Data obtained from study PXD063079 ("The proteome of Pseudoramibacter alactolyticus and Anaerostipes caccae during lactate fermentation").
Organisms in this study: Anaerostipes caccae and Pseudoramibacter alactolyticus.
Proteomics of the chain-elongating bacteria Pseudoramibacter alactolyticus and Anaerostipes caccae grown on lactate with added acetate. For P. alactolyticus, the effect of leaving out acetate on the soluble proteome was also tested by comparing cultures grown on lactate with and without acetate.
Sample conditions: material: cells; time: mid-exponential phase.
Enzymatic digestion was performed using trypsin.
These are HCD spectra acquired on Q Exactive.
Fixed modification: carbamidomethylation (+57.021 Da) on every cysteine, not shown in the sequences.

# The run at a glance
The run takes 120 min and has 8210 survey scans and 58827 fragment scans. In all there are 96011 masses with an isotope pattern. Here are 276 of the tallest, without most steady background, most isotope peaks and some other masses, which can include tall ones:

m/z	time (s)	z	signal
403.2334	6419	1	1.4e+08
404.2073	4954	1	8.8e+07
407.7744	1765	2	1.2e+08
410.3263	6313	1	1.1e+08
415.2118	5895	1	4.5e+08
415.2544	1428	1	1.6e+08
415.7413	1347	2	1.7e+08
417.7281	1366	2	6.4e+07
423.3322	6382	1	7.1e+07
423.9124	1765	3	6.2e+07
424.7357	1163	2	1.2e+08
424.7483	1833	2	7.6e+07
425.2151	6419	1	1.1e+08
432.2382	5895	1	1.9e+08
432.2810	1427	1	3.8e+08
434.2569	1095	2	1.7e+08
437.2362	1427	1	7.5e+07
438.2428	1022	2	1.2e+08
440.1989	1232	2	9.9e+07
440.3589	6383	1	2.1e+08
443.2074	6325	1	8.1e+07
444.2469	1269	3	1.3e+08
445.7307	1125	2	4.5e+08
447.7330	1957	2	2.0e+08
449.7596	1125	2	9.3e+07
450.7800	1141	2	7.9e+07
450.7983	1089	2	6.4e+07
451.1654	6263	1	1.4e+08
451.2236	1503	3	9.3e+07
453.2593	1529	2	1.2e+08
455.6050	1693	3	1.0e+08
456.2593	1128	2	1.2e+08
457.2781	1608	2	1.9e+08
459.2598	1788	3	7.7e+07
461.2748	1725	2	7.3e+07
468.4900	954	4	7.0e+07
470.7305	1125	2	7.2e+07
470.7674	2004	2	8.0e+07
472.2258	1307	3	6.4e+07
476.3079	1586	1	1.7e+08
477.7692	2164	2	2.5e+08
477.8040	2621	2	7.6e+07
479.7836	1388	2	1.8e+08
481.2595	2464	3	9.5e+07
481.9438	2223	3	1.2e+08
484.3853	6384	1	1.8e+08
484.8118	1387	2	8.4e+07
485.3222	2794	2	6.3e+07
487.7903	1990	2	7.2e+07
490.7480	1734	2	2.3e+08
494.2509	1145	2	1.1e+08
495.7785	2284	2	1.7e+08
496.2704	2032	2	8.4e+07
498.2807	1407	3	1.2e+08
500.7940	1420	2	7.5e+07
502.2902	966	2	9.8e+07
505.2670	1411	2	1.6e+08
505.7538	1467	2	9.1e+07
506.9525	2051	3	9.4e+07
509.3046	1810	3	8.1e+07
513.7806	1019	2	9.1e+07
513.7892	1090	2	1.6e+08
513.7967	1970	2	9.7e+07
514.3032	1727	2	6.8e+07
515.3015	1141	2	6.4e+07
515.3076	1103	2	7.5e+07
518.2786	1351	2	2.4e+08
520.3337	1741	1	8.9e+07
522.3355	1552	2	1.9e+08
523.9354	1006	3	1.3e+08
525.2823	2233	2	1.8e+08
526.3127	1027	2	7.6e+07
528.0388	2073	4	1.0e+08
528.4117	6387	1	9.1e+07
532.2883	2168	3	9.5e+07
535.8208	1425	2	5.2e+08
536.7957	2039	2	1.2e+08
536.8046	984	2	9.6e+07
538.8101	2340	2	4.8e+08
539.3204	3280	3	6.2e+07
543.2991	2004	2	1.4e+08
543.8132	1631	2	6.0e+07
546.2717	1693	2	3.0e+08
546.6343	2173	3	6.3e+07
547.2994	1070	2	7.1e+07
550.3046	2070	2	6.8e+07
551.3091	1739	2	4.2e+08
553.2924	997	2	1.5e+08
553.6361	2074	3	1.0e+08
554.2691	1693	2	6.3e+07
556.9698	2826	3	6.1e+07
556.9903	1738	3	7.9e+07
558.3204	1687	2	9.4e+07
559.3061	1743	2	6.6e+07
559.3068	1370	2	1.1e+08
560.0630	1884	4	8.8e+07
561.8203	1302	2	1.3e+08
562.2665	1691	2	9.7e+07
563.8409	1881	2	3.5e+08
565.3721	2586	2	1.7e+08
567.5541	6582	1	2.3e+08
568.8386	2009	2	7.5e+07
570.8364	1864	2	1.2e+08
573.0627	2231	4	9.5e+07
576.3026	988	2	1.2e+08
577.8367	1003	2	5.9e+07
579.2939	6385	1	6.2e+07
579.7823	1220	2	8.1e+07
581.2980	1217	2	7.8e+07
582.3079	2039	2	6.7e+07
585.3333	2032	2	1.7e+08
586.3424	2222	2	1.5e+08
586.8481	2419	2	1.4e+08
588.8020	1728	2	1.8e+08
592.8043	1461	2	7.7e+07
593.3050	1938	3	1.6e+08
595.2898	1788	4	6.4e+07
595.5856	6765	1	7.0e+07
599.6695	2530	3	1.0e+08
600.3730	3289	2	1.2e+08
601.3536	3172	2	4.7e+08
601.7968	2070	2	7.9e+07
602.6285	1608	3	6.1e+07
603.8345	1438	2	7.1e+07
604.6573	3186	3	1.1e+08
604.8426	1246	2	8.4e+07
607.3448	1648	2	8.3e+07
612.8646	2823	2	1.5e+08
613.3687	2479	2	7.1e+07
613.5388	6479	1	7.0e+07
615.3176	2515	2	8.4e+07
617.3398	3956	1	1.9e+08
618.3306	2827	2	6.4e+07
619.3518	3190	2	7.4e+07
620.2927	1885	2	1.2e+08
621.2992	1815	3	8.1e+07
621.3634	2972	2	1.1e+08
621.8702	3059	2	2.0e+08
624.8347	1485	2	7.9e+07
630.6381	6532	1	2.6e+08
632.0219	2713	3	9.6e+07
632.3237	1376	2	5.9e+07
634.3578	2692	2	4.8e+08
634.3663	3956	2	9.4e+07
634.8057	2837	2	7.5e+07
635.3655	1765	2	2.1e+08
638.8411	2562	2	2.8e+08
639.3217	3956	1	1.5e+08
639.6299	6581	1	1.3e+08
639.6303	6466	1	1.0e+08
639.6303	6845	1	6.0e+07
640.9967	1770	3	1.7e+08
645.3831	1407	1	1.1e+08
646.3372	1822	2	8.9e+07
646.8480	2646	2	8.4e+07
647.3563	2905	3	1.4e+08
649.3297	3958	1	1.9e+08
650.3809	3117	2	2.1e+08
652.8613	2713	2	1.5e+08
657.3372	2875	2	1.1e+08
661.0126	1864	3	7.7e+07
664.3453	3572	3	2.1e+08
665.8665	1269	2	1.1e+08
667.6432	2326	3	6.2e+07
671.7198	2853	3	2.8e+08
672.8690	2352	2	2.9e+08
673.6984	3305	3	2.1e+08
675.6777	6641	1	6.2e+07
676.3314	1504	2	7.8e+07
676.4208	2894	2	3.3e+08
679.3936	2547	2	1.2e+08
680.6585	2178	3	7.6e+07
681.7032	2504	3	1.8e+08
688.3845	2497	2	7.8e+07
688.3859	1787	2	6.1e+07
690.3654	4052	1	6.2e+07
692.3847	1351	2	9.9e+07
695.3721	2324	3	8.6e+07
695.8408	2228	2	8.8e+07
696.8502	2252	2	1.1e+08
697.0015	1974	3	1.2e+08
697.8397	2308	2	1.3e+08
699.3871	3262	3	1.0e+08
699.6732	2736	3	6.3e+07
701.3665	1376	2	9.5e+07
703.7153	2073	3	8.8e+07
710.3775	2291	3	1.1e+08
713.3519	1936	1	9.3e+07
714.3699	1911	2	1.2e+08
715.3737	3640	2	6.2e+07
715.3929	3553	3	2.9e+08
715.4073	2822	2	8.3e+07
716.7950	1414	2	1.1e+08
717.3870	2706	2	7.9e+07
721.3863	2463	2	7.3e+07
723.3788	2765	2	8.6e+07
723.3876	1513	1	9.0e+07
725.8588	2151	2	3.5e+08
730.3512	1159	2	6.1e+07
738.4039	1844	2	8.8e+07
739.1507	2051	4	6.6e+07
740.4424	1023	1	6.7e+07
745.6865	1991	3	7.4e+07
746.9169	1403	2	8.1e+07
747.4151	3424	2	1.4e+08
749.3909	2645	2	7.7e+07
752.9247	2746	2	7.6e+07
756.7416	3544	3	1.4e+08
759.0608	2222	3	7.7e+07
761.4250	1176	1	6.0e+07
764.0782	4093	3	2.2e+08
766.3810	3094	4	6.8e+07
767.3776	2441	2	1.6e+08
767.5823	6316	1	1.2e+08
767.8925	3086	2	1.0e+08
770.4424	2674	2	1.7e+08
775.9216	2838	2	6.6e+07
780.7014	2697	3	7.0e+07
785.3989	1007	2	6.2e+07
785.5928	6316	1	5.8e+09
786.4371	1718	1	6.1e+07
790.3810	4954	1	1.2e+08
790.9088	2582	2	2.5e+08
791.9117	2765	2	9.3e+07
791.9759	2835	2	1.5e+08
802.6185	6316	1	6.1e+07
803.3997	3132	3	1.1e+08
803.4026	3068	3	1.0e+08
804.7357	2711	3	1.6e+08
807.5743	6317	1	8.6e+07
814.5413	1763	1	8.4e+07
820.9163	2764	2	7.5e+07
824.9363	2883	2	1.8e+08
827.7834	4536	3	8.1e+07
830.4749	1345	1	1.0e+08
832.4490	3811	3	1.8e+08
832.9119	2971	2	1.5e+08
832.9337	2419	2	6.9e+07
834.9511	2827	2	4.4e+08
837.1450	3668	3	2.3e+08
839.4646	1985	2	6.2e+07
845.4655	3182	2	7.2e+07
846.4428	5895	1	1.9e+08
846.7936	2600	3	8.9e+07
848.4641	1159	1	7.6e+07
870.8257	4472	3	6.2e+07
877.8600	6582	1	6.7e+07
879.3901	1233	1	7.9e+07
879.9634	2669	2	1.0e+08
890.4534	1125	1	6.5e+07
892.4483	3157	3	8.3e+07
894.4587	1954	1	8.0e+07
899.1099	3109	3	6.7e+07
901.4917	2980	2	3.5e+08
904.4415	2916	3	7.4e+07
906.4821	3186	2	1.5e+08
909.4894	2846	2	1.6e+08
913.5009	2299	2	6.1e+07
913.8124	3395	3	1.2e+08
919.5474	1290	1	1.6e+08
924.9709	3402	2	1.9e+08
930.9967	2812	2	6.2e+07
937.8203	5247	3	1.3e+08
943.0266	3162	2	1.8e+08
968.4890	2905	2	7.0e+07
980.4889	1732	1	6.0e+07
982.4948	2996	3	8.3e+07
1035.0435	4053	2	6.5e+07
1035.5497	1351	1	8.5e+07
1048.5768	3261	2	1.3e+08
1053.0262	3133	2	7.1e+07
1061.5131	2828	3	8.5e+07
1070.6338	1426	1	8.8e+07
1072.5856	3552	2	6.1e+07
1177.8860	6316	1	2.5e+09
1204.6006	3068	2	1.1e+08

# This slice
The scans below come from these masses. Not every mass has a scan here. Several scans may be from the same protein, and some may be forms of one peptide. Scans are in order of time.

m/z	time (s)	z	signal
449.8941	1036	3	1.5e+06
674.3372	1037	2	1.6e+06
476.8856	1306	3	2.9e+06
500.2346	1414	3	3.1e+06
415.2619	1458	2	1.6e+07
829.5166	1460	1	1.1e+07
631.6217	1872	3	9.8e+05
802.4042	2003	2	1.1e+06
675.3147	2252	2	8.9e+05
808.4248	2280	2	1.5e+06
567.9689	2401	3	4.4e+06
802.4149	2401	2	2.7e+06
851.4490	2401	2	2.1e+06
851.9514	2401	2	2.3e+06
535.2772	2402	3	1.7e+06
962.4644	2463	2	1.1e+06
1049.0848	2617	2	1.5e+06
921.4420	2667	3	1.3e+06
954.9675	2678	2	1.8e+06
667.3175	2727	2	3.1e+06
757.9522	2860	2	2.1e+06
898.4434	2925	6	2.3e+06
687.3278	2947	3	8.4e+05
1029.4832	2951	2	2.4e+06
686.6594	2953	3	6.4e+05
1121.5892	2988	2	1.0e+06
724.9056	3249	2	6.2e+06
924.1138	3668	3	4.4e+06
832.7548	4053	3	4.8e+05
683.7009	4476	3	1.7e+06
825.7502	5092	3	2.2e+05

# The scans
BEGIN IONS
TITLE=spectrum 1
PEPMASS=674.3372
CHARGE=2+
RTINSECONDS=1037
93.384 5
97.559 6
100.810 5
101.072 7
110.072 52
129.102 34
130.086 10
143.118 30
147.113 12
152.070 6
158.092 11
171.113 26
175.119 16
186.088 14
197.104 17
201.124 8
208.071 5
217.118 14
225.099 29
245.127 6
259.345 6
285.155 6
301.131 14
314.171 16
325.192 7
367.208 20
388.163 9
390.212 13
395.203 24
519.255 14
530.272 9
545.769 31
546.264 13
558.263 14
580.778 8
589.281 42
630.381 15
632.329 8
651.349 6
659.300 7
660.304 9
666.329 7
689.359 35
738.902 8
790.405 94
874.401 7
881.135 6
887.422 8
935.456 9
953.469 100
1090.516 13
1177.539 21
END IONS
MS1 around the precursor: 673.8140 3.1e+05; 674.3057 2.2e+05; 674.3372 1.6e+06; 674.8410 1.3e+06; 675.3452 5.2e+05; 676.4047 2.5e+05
Interpretation: AVSHYTGIEAGSR 99%
From: Mannitol dehydrogenase domain protein (ANACAC_01607, B0MDG4, Anaerostipes caccae)
Fragment assignments:
175.12 y1
390.21 y4
519.26 y5
632.33 y6
689.36 y7
790.41 y8
953.47 y9
1090.52 y10
545.77 y10^2
1177.54 y11
589.28 y11^2
171.11 b2
395.20 b4
558.26 b5
158.09 y1-NH3
245.13 y2-NH3
935.46 y9-H2O
580.78 y11-NH3^2
143.12 a2
367.21 a4
530.27 a5
197.10 internal-SH-CO
225.10 internal-SH
301.13 internal-HY
314.17 internal-IEA
388.16 internal-SHY
110.07 H immonium

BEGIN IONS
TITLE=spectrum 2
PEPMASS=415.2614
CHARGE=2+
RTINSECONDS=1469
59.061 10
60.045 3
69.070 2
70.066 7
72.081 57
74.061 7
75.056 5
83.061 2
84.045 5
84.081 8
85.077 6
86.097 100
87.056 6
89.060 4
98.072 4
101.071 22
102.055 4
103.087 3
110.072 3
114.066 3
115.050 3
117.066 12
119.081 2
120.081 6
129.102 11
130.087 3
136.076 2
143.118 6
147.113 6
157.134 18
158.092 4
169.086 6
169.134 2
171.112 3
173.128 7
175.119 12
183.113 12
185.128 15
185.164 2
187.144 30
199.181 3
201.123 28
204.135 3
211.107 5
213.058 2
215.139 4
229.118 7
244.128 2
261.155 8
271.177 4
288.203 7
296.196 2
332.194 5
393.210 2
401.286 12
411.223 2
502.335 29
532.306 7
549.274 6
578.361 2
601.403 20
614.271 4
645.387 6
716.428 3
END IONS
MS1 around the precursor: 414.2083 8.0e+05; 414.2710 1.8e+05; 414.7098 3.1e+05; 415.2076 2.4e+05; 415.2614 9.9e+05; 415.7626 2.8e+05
Interpretation: LALSIANK 90%; alternatively EVVTIIR 5%
Different peptides fit this precursor.
From: RNA-binding protein KhpB (khpB, B0MH44, Anaerostipes caccae)
Fragment assignments (best match):
147.11 y1
261.16 y2
332.19 y3
532.31 y5
645.39 y6
716.43 y7
185.13 b2
129.10 y1-H2O
130.09 y1-NH3
244.13 y2-NH3
157.13 a2
60.05 S immonium
84.08 K-NH3 immonium
86.10 L/I immonium
87.06 N immonium

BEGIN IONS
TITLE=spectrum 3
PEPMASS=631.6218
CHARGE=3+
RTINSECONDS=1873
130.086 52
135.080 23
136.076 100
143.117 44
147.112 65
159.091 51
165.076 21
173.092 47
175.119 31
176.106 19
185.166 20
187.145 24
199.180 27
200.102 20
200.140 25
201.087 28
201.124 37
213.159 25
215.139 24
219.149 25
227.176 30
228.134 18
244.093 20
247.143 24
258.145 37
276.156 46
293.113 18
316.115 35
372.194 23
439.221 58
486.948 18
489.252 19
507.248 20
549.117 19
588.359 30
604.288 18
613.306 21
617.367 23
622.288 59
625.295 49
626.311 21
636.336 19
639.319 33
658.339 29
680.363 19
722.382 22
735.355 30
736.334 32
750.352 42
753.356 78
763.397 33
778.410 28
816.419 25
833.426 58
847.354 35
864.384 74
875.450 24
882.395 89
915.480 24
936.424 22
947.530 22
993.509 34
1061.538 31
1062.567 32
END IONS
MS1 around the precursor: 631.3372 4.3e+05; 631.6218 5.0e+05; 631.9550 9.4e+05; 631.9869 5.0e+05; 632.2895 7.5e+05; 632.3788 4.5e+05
Interpretation: KYNTDQNFEQWYEK 99%
From: ABC transporter, solute-binding protein (ANACAC_00440, B0MA66, Anaerostipes caccae)
Fragment assignments:
147.11 y1
276.16 y2
439.22 y3
625.30 y4
753.36 y5
882.40 y6
507.25 b4
622.29 b5
750.35 b6
864.38 b7
130.09 y1-NH3
258.15 y2-H2O
735.36 y5-H2O
736.33 y5-NH3
489.25 b4-H2O
847.35 b7-NH3
244.09 internal-DQ
293.11 internal-YE
136.08 Y immonium
159.09 W immonium

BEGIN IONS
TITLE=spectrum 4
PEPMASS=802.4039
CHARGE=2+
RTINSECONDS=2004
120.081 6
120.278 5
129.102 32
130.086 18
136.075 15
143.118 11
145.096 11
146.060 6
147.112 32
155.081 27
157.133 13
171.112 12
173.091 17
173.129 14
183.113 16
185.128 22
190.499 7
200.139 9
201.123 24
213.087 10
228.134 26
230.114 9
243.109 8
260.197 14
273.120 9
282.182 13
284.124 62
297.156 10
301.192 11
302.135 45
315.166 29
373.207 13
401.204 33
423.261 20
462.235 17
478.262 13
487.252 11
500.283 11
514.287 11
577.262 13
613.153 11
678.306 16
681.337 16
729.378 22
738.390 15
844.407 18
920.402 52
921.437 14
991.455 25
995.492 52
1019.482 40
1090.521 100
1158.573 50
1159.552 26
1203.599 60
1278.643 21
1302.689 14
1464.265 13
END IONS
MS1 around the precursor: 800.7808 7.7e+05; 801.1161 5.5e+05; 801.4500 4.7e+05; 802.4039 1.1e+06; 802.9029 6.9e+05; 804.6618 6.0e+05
Interpretation: ATEVLAVNQTDWEK 99%
From: ABC transporter, solute-binding protein (ANACAC_00440, B0MA66, Anaerostipes caccae)
Fragment assignments:
147.11 y1
462.24 y3
577.26 y4
678.31 y5
920.40 y7
1019.48 y8
1090.52 y9
1203.60 y10
1302.69 y11
173.09 b2
302.14 b3
401.20 b4
514.29 b5
129.10 y1-H2O
130.09 y1-NH3
155.08 b2-H2O
284.12 b3-H2O
145.10 a2
373.21 a4
143.12 internal-AV-CO
157.13 internal-LA-CO
171.11 internal-AV
185.13 internal-LA
230.11 internal-QT
243.11 internal-NQ

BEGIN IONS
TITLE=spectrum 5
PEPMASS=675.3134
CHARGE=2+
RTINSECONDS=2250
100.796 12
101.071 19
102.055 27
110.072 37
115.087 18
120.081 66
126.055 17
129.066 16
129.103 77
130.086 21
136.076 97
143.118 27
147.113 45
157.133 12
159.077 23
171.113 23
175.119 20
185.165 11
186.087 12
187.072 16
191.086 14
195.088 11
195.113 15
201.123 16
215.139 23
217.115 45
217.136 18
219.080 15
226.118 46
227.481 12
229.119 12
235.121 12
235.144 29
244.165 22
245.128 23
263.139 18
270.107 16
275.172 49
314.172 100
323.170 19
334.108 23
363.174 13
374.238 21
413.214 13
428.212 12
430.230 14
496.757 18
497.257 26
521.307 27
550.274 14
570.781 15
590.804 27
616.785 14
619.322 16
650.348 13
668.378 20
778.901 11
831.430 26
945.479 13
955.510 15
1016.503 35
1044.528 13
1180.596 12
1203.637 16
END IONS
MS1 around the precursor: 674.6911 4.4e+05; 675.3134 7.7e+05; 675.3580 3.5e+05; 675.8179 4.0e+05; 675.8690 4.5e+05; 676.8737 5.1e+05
Interpretation: DAM[Oxidation]ANYFFVGAK 99%
From: ABC transporter, solute-binding protein (ANACAC_00440, B0MA66, Anaerostipes caccae)
Fragment assignments:
147.11 y1
275.17 y3
374.24 y4
521.31 y5
668.38 y6
831.43 y7
945.48 y8
1016.50 y9
187.07 b2
334.11 b3
129.10 y1-H2O
130.09 y1-NH3
201.12 y2-NH3
270.11 b3-CH4SO
159.08 a2
120.08 F immonium
136.08 Y immonium

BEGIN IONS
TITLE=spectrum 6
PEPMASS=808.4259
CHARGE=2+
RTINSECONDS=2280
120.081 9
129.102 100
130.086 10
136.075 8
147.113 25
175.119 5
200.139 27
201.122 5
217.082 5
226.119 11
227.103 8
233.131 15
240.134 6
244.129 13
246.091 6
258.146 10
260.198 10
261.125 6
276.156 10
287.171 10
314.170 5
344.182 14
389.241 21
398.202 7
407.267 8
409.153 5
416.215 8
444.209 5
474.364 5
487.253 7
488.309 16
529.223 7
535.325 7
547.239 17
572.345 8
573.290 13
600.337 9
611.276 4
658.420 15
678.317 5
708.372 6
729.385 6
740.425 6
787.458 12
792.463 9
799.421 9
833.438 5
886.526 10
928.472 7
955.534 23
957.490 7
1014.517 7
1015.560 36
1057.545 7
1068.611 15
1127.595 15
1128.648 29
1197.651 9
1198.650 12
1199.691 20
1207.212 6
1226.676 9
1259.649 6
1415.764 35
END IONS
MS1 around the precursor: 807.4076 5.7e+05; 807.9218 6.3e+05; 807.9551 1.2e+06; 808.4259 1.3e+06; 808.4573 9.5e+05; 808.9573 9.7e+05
Interpretation: SSDKEIYASVQFLK via the M+1 peak 99%
From: ABC transporter, solute-binding protein (ANACAC_00440, B0MA66, Anaerostipes caccae)
Fragment assignments:
147.11 y1
260.20 y2
407.27 y3
535.33 y4
792.46 y7
955.53 y8
1068.61 y9
1197.65 y10
547.24 b5
129.10 y1-H2O
130.09 y1-NH3
529.22 b5-H2O
799.42 parent-NH3^2
240.13 internal-ASV-H2O
258.15 internal-ASV
120.08 F immonium
136.08 Y immonium
1198.65 y10+i

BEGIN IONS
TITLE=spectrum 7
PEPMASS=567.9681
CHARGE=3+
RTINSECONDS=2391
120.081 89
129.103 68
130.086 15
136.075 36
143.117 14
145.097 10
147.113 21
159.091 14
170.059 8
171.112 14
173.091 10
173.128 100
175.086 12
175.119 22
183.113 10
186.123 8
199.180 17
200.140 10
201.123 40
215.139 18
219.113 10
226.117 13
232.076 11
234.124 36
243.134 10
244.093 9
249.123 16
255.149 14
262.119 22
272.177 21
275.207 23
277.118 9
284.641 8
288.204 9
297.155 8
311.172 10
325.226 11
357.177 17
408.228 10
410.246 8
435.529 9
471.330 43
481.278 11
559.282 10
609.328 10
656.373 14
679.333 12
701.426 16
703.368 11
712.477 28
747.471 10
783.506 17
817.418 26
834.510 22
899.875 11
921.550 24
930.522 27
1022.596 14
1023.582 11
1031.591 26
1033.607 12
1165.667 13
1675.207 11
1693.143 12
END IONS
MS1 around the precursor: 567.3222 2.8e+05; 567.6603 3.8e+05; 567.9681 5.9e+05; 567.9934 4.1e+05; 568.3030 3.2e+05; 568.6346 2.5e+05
Interpretation: NFEFAATSSYLPVKK 99%
From: ABC transporter, solute-binding protein (ANACAC_00440, B0MA66, Anaerostipes caccae)
Fragment assignments:
147.11 y1
275.21 y2
471.33 y4
747.47 y6
834.51 y7
921.55 y8
1022.60 y9
656.37 y12^2
262.12 b2
129.10 y1-H2O
130.09 y1-NH3
234.12 a2
325.23 internal-PVK
120.08 F immonium
136.08 Y immonium

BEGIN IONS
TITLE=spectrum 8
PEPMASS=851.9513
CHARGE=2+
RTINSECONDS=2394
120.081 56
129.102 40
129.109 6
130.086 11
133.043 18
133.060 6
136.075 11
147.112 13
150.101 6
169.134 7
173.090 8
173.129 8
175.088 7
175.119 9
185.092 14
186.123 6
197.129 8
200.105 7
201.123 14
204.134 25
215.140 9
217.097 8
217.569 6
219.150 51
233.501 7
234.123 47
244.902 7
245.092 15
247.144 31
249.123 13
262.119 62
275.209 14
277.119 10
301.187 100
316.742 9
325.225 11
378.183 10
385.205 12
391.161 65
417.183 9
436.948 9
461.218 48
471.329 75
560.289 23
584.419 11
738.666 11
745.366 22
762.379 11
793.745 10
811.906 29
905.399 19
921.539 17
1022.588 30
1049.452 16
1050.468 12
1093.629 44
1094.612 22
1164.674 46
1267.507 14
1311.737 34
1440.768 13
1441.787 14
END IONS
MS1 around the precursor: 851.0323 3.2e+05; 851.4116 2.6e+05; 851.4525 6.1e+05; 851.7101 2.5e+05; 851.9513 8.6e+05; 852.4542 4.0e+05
Interpretation: NFEFAATSSYLPVKK via the M+1 peak 99%
From: ABC transporter, solute-binding protein (ANACAC_00440, B0MA66, Anaerostipes caccae)
Fragment assignments:
147.11 y1
275.21 y2
471.33 y4
584.42 y5
921.54 y8
1022.59 y9
1093.63 y10
1164.67 y11
1311.74 y12
1440.77 y13
262.12 b2
391.16 b3
129.10 y1-H2O
130.09 y1-NH3
245.09 b2-NH3
234.12 a2
169.13 internal-PV-CO
173.09 internal-AT
197.13 internal-PV
249.12 internal-FE-CO
277.12 internal-FE
325.23 internal-PVK
120.08 F immonium
136.08 Y immonium

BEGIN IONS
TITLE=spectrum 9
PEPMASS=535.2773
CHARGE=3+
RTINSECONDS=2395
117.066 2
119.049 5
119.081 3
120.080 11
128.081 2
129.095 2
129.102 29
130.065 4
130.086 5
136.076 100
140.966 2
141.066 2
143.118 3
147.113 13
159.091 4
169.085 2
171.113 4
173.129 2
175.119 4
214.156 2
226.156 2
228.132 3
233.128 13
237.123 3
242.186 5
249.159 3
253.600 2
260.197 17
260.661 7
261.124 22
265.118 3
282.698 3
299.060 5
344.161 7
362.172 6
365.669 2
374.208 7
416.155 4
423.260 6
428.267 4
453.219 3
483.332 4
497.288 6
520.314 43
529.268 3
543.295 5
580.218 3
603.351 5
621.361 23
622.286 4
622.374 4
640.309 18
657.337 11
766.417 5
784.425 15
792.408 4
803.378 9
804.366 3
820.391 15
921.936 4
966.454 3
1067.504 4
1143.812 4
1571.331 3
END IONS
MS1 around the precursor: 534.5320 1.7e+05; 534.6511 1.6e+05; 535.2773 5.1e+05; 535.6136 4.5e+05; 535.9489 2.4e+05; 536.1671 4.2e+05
Interpretation: KLWDNYYTPYIK 99%
From: ABC transporter, solute-binding protein (ANACAC_00440, B0MA66, Anaerostipes caccae)
Fragment assignments:
147.11 y1
260.20 y2
423.26 y3
520.31 y4
260.66 y4^2
621.36 y5
784.43 y6
242.19 b2
428.27 b3
543.30 b4
657.34 b5
820.39 b6
129.10 y1-H2O
130.09 y1-NH3
603.35 y5-H2O
766.42 y6-H2O
640.31 b5-NH3
803.38 b6-NH3
792.41 a6
529.27 parent-H2O^3
233.13 internal-PY-CO
237.12 internal-YT-CO
261.12 internal-PY
265.12 internal-YT
344.16 internal-YTP-H2O
362.17 internal-YTP
374.21 internal-PYI
416.16 internal-WDN
136.08 Y immonium
159.09 W immonium

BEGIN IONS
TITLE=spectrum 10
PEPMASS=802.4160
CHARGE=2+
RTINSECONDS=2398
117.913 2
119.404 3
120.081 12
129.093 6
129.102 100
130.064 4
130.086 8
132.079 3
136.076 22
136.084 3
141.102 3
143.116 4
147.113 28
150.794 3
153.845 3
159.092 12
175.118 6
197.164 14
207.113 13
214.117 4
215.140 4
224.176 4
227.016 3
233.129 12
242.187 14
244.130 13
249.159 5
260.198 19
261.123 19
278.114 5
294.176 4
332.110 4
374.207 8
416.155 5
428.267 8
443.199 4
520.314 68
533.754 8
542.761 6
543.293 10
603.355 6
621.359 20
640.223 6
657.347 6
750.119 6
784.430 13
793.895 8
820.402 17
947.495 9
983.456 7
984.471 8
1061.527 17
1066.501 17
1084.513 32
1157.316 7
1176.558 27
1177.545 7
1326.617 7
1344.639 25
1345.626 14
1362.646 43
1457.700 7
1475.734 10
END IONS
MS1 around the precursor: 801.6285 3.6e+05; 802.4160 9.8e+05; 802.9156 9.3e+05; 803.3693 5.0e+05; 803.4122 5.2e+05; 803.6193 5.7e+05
The same neutral mass as scan 9, in a different charge state and at about the same time. Recurring here: scan 9's b4, b5, b6, y1, y2, y4, y5 and y6.
Interpretation: KLWDNYYTPYIK 99%
From: ABC transporter, solute-binding protein (ANACAC_00440, B0MA66, Anaerostipes caccae)
Fragment assignments:
147.11 y1
260.20 y2
520.31 y4
621.36 y5
784.43 y6
947.50 y7
1061.53 y8
1176.56 y9
1362.65 y10
1475.73 y11
242.19 b2
428.27 b3
543.29 b4
657.35 b5
820.40 b6
983.46 b7
1084.51 b8
542.76 b8^2
1344.64 b10
1457.70 b11
129.10 y1-H2O
130.09 y1-NH3
603.36 y5-H2O
1345.63 y10-NH3
224.18 b2-H2O
1066.50 b8-H2O
533.75 b8-H2O^2
1326.62 b10-H2O
793.90 parent-NH3^2
233.13 internal-PY-CO
261.12 internal-PY
278.11 internal-NY
374.21 internal-PYI
416.16 internal-WDN
136.08 Y immonium
159.09 W immonium

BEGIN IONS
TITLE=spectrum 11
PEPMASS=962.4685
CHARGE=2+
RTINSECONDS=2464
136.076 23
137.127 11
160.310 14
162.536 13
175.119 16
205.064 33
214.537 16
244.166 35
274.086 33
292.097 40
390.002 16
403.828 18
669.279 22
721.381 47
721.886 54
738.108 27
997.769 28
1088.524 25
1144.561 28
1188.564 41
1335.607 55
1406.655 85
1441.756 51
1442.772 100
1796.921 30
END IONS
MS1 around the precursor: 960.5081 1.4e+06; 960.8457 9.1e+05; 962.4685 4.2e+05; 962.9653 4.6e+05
Interpretation: M[Oxidation]GSLIAFTGSSSGAAYYPK 90%
From: ABC transporter, solute-binding protein (ANACAC_00440, B0MA66, Anaerostipes caccae)
Fragment assignments:
244.17 y2
1188.56 y12
1335.61 y13
1406.66 y14
205.06 b2
292.10 b3
274.09 b3-H2O
136.08 Y immonium

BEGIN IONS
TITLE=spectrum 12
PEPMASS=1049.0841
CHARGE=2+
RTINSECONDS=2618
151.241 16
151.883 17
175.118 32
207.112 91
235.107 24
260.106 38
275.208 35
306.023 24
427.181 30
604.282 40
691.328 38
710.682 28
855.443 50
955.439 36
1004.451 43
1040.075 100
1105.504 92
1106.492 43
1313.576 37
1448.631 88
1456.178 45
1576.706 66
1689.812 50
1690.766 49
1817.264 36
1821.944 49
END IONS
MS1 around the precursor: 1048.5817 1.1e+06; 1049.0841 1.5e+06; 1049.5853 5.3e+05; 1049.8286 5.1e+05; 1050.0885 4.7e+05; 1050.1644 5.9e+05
Interpretation: unknown

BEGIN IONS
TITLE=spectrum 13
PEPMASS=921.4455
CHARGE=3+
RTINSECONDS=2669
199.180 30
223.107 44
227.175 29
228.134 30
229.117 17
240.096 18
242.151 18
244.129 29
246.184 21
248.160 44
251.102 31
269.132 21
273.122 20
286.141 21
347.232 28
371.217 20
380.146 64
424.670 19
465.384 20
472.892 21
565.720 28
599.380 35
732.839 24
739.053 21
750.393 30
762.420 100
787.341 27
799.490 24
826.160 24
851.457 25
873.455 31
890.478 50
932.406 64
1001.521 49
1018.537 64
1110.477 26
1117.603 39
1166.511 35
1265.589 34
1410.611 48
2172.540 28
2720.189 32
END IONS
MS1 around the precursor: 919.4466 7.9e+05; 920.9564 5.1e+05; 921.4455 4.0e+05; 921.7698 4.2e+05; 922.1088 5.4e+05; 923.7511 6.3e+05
Interpretation: SYEVPKFADEEDYAVQQGAGMVVTK via the M+1 peak 90%
From: ABC transporter, solute-binding protein (ANACAC_00440, B0MA66, Anaerostipes caccae)
Fragment assignments:
248.16 y2
347.23 y3
762.42 y8
890.48 y9
1018.54 y10
1117.60 y11
251.10 b2
380.15 b3
1410.61 b12
787.34 b13^2
873.46 y9-NH3
1001.52 y10-NH3
223.11 a2
228.13 internal-VQ
229.12 internal-EV

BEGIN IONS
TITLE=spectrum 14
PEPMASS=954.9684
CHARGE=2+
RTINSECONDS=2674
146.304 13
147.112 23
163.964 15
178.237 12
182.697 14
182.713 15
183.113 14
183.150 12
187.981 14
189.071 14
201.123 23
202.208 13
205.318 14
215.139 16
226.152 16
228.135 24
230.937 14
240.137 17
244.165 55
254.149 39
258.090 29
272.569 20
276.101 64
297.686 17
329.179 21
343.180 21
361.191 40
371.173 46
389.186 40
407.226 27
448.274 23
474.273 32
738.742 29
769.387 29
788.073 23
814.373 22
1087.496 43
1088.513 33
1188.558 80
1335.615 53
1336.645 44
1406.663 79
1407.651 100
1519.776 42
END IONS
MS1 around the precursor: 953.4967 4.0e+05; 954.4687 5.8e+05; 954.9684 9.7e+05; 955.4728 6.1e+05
Interpretation: MGSLIAFTGSSSGAAYYPK via the M+1 peak 99%
From: ABC transporter, solute-binding protein (ANACAC_00440, B0MA66, Anaerostipes caccae)
Fragment assignments:
147.11 y1
244.17 y2
407.23 y3
769.39 y7
1087.50 y11
1188.56 y12
1335.62 y13
1406.66 y14
189.07 b2
276.10 b3
389.19 b4
258.09 b3-H2O
371.17 b4-H2O
361.19 a4
183.11 internal-SL-H2O
201.12 internal-SL

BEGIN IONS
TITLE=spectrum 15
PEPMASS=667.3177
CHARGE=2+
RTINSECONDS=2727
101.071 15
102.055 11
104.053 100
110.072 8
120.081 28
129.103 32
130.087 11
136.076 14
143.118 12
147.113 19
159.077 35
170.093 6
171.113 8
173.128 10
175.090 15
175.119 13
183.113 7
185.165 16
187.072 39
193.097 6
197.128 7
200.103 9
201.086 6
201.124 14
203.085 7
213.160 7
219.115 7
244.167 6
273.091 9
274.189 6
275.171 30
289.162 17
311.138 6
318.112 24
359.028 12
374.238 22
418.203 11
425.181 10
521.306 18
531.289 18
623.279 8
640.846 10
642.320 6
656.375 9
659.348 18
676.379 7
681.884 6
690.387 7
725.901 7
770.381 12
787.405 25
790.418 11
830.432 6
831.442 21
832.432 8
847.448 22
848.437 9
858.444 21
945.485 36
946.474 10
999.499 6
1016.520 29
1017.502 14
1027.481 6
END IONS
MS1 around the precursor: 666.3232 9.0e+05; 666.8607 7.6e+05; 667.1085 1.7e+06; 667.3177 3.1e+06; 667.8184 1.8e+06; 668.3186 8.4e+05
Relative to scan 5, the neutral mass is about 15.99 Da lighter. Recurring here: scan 5's b2, y1, y3, y4, y5, y7, y8 and y9. Shifted by that mass: scan 5's b3 to 318.11.
Interpretation: DAMANYFFVGAK 99%
From: ABC transporter, solute-binding protein (ANACAC_00440, B0MA66, Anaerostipes caccae)
Fragment assignments:
147.11 y1
275.17 y3
374.24 y4
521.31 y5
831.44 y7
945.49 y8
1016.52 y9
187.07 b2
318.11 b3
129.10 y1-H2O
130.09 y1-NH3
201.12 y2-NH3
999.50 y9-NH3
159.08 a2
175.09 internal-AM-CO
203.09 internal-AM
311.14 internal-YF
425.18 internal-NYF
104.05 M immonium
120.08 F immonium
136.08 Y immonium

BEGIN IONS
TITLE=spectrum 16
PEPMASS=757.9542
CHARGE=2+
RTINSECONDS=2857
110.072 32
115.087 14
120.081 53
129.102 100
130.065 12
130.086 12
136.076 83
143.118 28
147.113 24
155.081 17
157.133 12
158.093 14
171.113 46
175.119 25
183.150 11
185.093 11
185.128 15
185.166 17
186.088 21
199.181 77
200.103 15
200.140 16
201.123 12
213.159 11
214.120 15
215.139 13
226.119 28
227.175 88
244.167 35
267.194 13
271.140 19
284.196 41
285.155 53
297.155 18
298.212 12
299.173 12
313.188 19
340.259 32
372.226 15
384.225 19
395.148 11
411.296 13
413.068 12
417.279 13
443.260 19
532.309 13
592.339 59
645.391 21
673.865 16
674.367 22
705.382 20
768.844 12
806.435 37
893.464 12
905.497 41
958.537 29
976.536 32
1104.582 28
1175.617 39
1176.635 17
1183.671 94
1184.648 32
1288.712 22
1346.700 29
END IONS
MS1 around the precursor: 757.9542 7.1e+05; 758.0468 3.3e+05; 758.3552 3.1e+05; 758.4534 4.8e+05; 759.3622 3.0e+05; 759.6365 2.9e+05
Interpretation: IILAQAVTYVAGAPK 99%
From: Replication-associated recombination protein A (ANACAC_00088, B0M961, Anaerostipes caccae)
Fragment assignments:
147.11 y1
244.17 y2
372.23 y4
443.26 y5
705.38 y7
806.44 y8
905.50 y9
976.54 y10
1288.71 y13
227.18 b2
340.26 b3
411.30 b4
129.10 y1-H2O
130.09 y1-NH3
958.54 y10-H2O
1183.67 b12-NH3
199.18 a2
200.10 internal-AGA
226.12 internal-GAP
271.14 internal-AQA
297.16 internal-AGAP
298.21 internal-ILA
299.17 internal-QAV
313.19 internal-LAQ
384.23 internal-LAQA
136.08 Y immonium

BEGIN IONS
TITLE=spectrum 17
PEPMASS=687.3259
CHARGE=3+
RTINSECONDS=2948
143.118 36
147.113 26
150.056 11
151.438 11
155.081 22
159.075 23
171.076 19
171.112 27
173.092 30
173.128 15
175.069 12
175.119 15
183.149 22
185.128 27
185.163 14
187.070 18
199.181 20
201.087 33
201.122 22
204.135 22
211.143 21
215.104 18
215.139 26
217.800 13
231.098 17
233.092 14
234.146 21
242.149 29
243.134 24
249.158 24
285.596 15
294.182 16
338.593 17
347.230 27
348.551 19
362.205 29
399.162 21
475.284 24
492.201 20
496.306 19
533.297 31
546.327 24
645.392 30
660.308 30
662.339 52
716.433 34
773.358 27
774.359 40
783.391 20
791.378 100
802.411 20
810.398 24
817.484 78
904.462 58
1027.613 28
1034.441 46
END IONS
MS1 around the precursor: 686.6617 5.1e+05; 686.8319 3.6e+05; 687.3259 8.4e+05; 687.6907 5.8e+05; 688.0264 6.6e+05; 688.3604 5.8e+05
Interpretation: AEIGEYVDNYIEEGELSK via the M+2 peak 90%
From: ABC transporter, solute-binding protein (ANACAC_00440, B0MA66, Anaerostipes caccae)
Fragment assignments:
147.11 y1
234.15 y2
347.23 y3
533.30 y5
662.34 y6
791.38 y7
904.46 y8
201.09 b2
773.36 y7-H2O
774.36 y7-NH3
173.09 a2

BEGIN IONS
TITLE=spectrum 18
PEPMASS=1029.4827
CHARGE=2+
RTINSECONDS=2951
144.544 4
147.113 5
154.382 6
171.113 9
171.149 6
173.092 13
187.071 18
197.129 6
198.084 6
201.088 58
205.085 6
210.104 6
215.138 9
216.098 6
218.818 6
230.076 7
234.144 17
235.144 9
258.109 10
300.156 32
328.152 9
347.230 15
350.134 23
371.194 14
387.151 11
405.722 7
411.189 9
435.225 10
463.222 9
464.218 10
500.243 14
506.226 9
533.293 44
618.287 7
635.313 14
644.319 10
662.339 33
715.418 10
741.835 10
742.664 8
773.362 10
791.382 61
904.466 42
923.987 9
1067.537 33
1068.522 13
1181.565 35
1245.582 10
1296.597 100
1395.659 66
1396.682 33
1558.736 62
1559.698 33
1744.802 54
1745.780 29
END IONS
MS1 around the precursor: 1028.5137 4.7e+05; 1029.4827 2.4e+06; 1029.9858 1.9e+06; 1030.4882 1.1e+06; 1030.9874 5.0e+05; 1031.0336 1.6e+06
Interpretation: AEIGEYVDNYIEEGELSK 99%
From: ABC transporter, solute-binding protein (ANACAC_00440, B0MA66, Anaerostipes caccae)
Fragment assignments:
147.11 y1
234.14 y2
347.23 y3
533.29 y5
662.34 y6
791.38 y7
904.47 y8
1067.54 y9
1181.57 y10
1296.60 y11
1395.66 y12
1558.74 y13
1744.80 y15
201.09 b2
371.19 b4
500.24 b5
644.32 y6-H2O
773.36 y7-H2O
173.09 a2
171.11 internal-IG
187.07 internal-GE
230.08 internal-DN
300.16 internal-EIG
350.13 internal-GEY
463.22 internal-IGEY
506.23 internal-DNYI

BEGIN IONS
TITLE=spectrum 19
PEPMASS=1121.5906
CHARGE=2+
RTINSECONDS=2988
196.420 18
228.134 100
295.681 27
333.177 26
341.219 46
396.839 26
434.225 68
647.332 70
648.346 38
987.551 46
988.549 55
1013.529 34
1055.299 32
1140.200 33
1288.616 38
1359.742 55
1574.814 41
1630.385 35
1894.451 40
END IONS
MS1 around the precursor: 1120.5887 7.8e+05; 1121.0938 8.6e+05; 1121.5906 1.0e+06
Interpretation: LNLYYNTTGNVLNINVTGEK via the M+2 peak 75%; alternatively LNLYYN[Deamidated]TTGNVLNINVTGEK via the M+1 peak 10%
Either deamidation, or the instrument picked a heavier isotope.
From: RNA-binding protein KhpB (khpB, B0MH44, Anaerostipes caccae)
Fragment assignments (best match):
333.18 y3
434.23 y4
647.33 y6
987.55 y9
228.13 b2
341.22 b3
988.55 y9+i

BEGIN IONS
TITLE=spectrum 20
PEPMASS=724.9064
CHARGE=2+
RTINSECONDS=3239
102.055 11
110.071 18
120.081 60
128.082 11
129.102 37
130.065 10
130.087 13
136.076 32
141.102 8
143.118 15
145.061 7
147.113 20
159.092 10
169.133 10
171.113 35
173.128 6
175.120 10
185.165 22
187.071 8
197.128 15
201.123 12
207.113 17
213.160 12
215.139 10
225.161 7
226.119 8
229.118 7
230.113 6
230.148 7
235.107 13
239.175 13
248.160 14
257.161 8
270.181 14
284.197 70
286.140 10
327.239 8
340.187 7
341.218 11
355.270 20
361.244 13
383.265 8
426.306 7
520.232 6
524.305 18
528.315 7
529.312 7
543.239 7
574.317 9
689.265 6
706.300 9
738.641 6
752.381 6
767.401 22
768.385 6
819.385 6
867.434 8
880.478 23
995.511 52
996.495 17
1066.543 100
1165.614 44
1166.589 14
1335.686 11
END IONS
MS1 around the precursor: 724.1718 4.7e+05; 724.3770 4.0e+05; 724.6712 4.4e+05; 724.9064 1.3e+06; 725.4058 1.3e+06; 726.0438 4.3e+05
Interpretation: LGLVADLNEYLTK 99%
From: ABC transporter, solute-binding protein (ANACAC_00440, B0MA66, Anaerostipes caccae)
Fragment assignments:
147.11 y1
248.16 y2
361.24 y3
524.31 y4
767.40 y6
880.48 y7
995.51 y8
1066.54 y9
1165.61 y10
171.11 b2
284.20 b3
383.27 b4
129.10 y1-H2O
130.09 y1-NH3
230.15 y2-H2O
143.12 a2
355.27 a4
185.17 internal-LV-CO
187.07 internal-AD
197.13 internal-LT-H2O
201.12 internal-DL-CO
213.16 internal-LV
215.14 internal-LT
229.12 internal-DL
270.18 internal-GLV
286.14 internal-VAD
341.22 internal-GLVA
102.06 E immonium
136.08 Y immonium

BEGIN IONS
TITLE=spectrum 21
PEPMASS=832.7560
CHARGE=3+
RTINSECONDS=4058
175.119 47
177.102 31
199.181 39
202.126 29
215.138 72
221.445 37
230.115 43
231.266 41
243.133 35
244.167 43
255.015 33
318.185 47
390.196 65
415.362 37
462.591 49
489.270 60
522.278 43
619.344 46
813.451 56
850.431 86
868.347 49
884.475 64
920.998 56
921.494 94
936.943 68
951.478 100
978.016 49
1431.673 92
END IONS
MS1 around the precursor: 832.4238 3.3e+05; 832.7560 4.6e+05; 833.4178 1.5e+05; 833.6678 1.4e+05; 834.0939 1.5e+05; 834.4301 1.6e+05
Interpretation: GFIADLLHNTGYEITFVDVNEK via the M+1 peak 90%
From: Mannitol dehydrogenase domain protein (ANACAC_01607, B0MDG4, Anaerostipes caccae)
Fragment assignments:
390.20 y3
489.27 y4
850.43 y7
951.48 y8
318.19 b3
1431.67 b13
177.10 a2

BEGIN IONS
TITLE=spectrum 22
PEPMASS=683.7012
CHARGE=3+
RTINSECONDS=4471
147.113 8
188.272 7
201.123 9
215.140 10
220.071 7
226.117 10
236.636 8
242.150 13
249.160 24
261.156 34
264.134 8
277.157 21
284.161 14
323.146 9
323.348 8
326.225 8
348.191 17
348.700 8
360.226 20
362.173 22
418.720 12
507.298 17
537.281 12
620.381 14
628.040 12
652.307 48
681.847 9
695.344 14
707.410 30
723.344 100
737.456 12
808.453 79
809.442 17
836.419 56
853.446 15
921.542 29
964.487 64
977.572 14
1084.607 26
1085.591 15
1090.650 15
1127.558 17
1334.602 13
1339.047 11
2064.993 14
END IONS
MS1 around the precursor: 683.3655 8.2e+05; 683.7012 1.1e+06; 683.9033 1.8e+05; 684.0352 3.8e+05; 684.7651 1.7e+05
Interpretation: HGQTLDALQYLTSLFVNK via the M+1 peak 99%
From: RNA-binding protein KhpB (khpB, B0MH44, Anaerostipes caccae)
Fragment assignments:
147.11 y1
261.16 y2
360.23 y3
507.30 y4
620.38 y5
707.41 y6
808.45 y7
921.54 y8
1084.61 y9
323.15 b3
537.28 b5
652.31 b6
723.34 b7
362.17 b7^2
836.42 b8
418.72 b8^2
964.49 b9
1127.56 b10
695.34 a7
201.12 internal-SL
215.14 internal-TL
242.15 internal-LQ
249.16 internal-YL-CO
277.16 internal-YL
348.19 internal-SLF

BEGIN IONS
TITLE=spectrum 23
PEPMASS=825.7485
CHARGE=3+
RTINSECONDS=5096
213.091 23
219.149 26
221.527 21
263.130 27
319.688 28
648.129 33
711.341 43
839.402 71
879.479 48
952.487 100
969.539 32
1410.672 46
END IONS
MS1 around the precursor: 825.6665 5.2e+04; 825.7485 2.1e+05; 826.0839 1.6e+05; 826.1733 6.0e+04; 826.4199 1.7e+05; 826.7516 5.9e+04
Interpretation: RPDNIDQIIDDTEAYLDEVLK 90%
From: RNA-binding protein KhpB (khpB, B0MH44, Anaerostipes caccae)
Fragment assignments:
879.48 y7
1410.67 y12
711.34 b6
839.40 b7
952.49 b8

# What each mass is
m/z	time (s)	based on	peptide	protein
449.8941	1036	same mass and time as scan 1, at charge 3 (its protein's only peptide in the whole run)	AVSHYTGIEAGSR	Mannitol dehydrogenase domain protein (B0MDG4) (rests on one peptide)
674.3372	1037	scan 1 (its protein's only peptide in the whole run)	AVSHYTGIEAGSR	Mannitol dehydrogenase domain protein (B0MDG4) (rests on one peptide)
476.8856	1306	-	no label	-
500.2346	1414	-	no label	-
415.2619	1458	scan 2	LALSIANK	khpB
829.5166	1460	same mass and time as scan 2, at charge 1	LALSIANK	khpB
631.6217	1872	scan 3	KYNTDQNFEQWYEK	ABC transporter, solute-binding protein (B0MA66)
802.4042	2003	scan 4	ATEVLAVNQTDWEK	ABC transporter, solute-binding protein (B0MA66)
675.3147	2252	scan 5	DAM[Oxidation]ANYFFVGAK	ABC transporter, solute-binding protein (B0MA66)
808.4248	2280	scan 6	SSDKEIYASVQFLK via the M+1 peak	ABC transporter, solute-binding protein (B0MA66)
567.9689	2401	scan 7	NFEFAATSSYLPVKK	ABC transporter, solute-binding protein (B0MA66)
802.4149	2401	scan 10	KLWDNYYTPYIK	ABC transporter, solute-binding protein (B0MA66)
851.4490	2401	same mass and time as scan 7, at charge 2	NFEFAATSSYLPVKK	ABC transporter, solute-binding protein (B0MA66)
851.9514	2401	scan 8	NFEFAATSSYLPVKK via the M+1 peak	ABC transporter, solute-binding protein (B0MA66)
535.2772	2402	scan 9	KLWDNYYTPYIK	ABC transporter, solute-binding protein (B0MA66)
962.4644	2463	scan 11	M[Oxidation]GSLIAFTGSSSGAAYYPK	ABC transporter, solute-binding protein (B0MA66)
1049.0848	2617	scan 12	no label	-
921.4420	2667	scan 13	SYEVPKFADEEDYAVQQGAGMVVTK via the M+1 peak	ABC transporter, solute-binding protein (B0MA66)
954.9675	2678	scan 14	MGSLIAFTGSSSGAAYYPK via the M+1 peak	ABC transporter, solute-binding protein (B0MA66)
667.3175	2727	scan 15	DAMANYFFVGAK	ABC transporter, solute-binding protein (B0MA66)
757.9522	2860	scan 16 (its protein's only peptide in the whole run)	IILAQAVTYVAGAPK	Replication-associated recombination protein A (B0M961) (rests on one peptide)
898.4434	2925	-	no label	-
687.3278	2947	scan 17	AEIGEYVDNYIEEGELSK via the M+2 peak	ABC transporter, solute-binding protein (B0MA66)
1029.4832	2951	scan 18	AEIGEYVDNYIEEGELSK	ABC transporter, solute-binding protein (B0MA66)
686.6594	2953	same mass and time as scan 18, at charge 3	AEIGEYVDNYIEEGELSK	ABC transporter, solute-binding protein (B0MA66)
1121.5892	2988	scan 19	LNLYYNTTGNVLNINVTGEK via the M+2 peak (uncertain)	khpB
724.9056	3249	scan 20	LGLVADLNEYLTK	ABC transporter, solute-binding protein (B0MA66)
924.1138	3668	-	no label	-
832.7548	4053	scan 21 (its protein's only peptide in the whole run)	GFIADLLHNTGYEITFVDVNEK via the M+1 peak	Mannitol dehydrogenase domain protein (B0MDG4) (rests on one peptide)
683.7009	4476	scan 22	HGQTLDALQYLTSLFVNK via the M+1 peak	khpB
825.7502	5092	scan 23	RPDNIDQIIDDTEAYLDEVLK	khpB

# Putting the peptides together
- Scans 1 and 21: 2 peptides of Mannitol dehydrogenase domain protein (ANACAC_01607, B0MDG4, Anaerostipes caccae). These scans cover residues 14-35 and 356-368 of its 387 residues.
- Scans 2, 19, 22 and 23: 4 peptides of RNA-binding protein KhpB (khpB, B0MH44, Anaerostipes caccae). These scans cover residues 103-123, 131-150, 158-175 and 201-208 of its 258 residues.
- Scans 3, 4, 5, 6, 7, 8, 9, 10, 11, 13, 14, 15, 17, 18 and 20: 10 peptides of ABC transporter, solute-binding protein (ANACAC_00440, B0MA66, Anaerostipes caccae). These scans cover residues 129-159, 171-184, 230-241, 266-277, 293-311, 327-365, 373-387 and 470-483 of its 493 residues.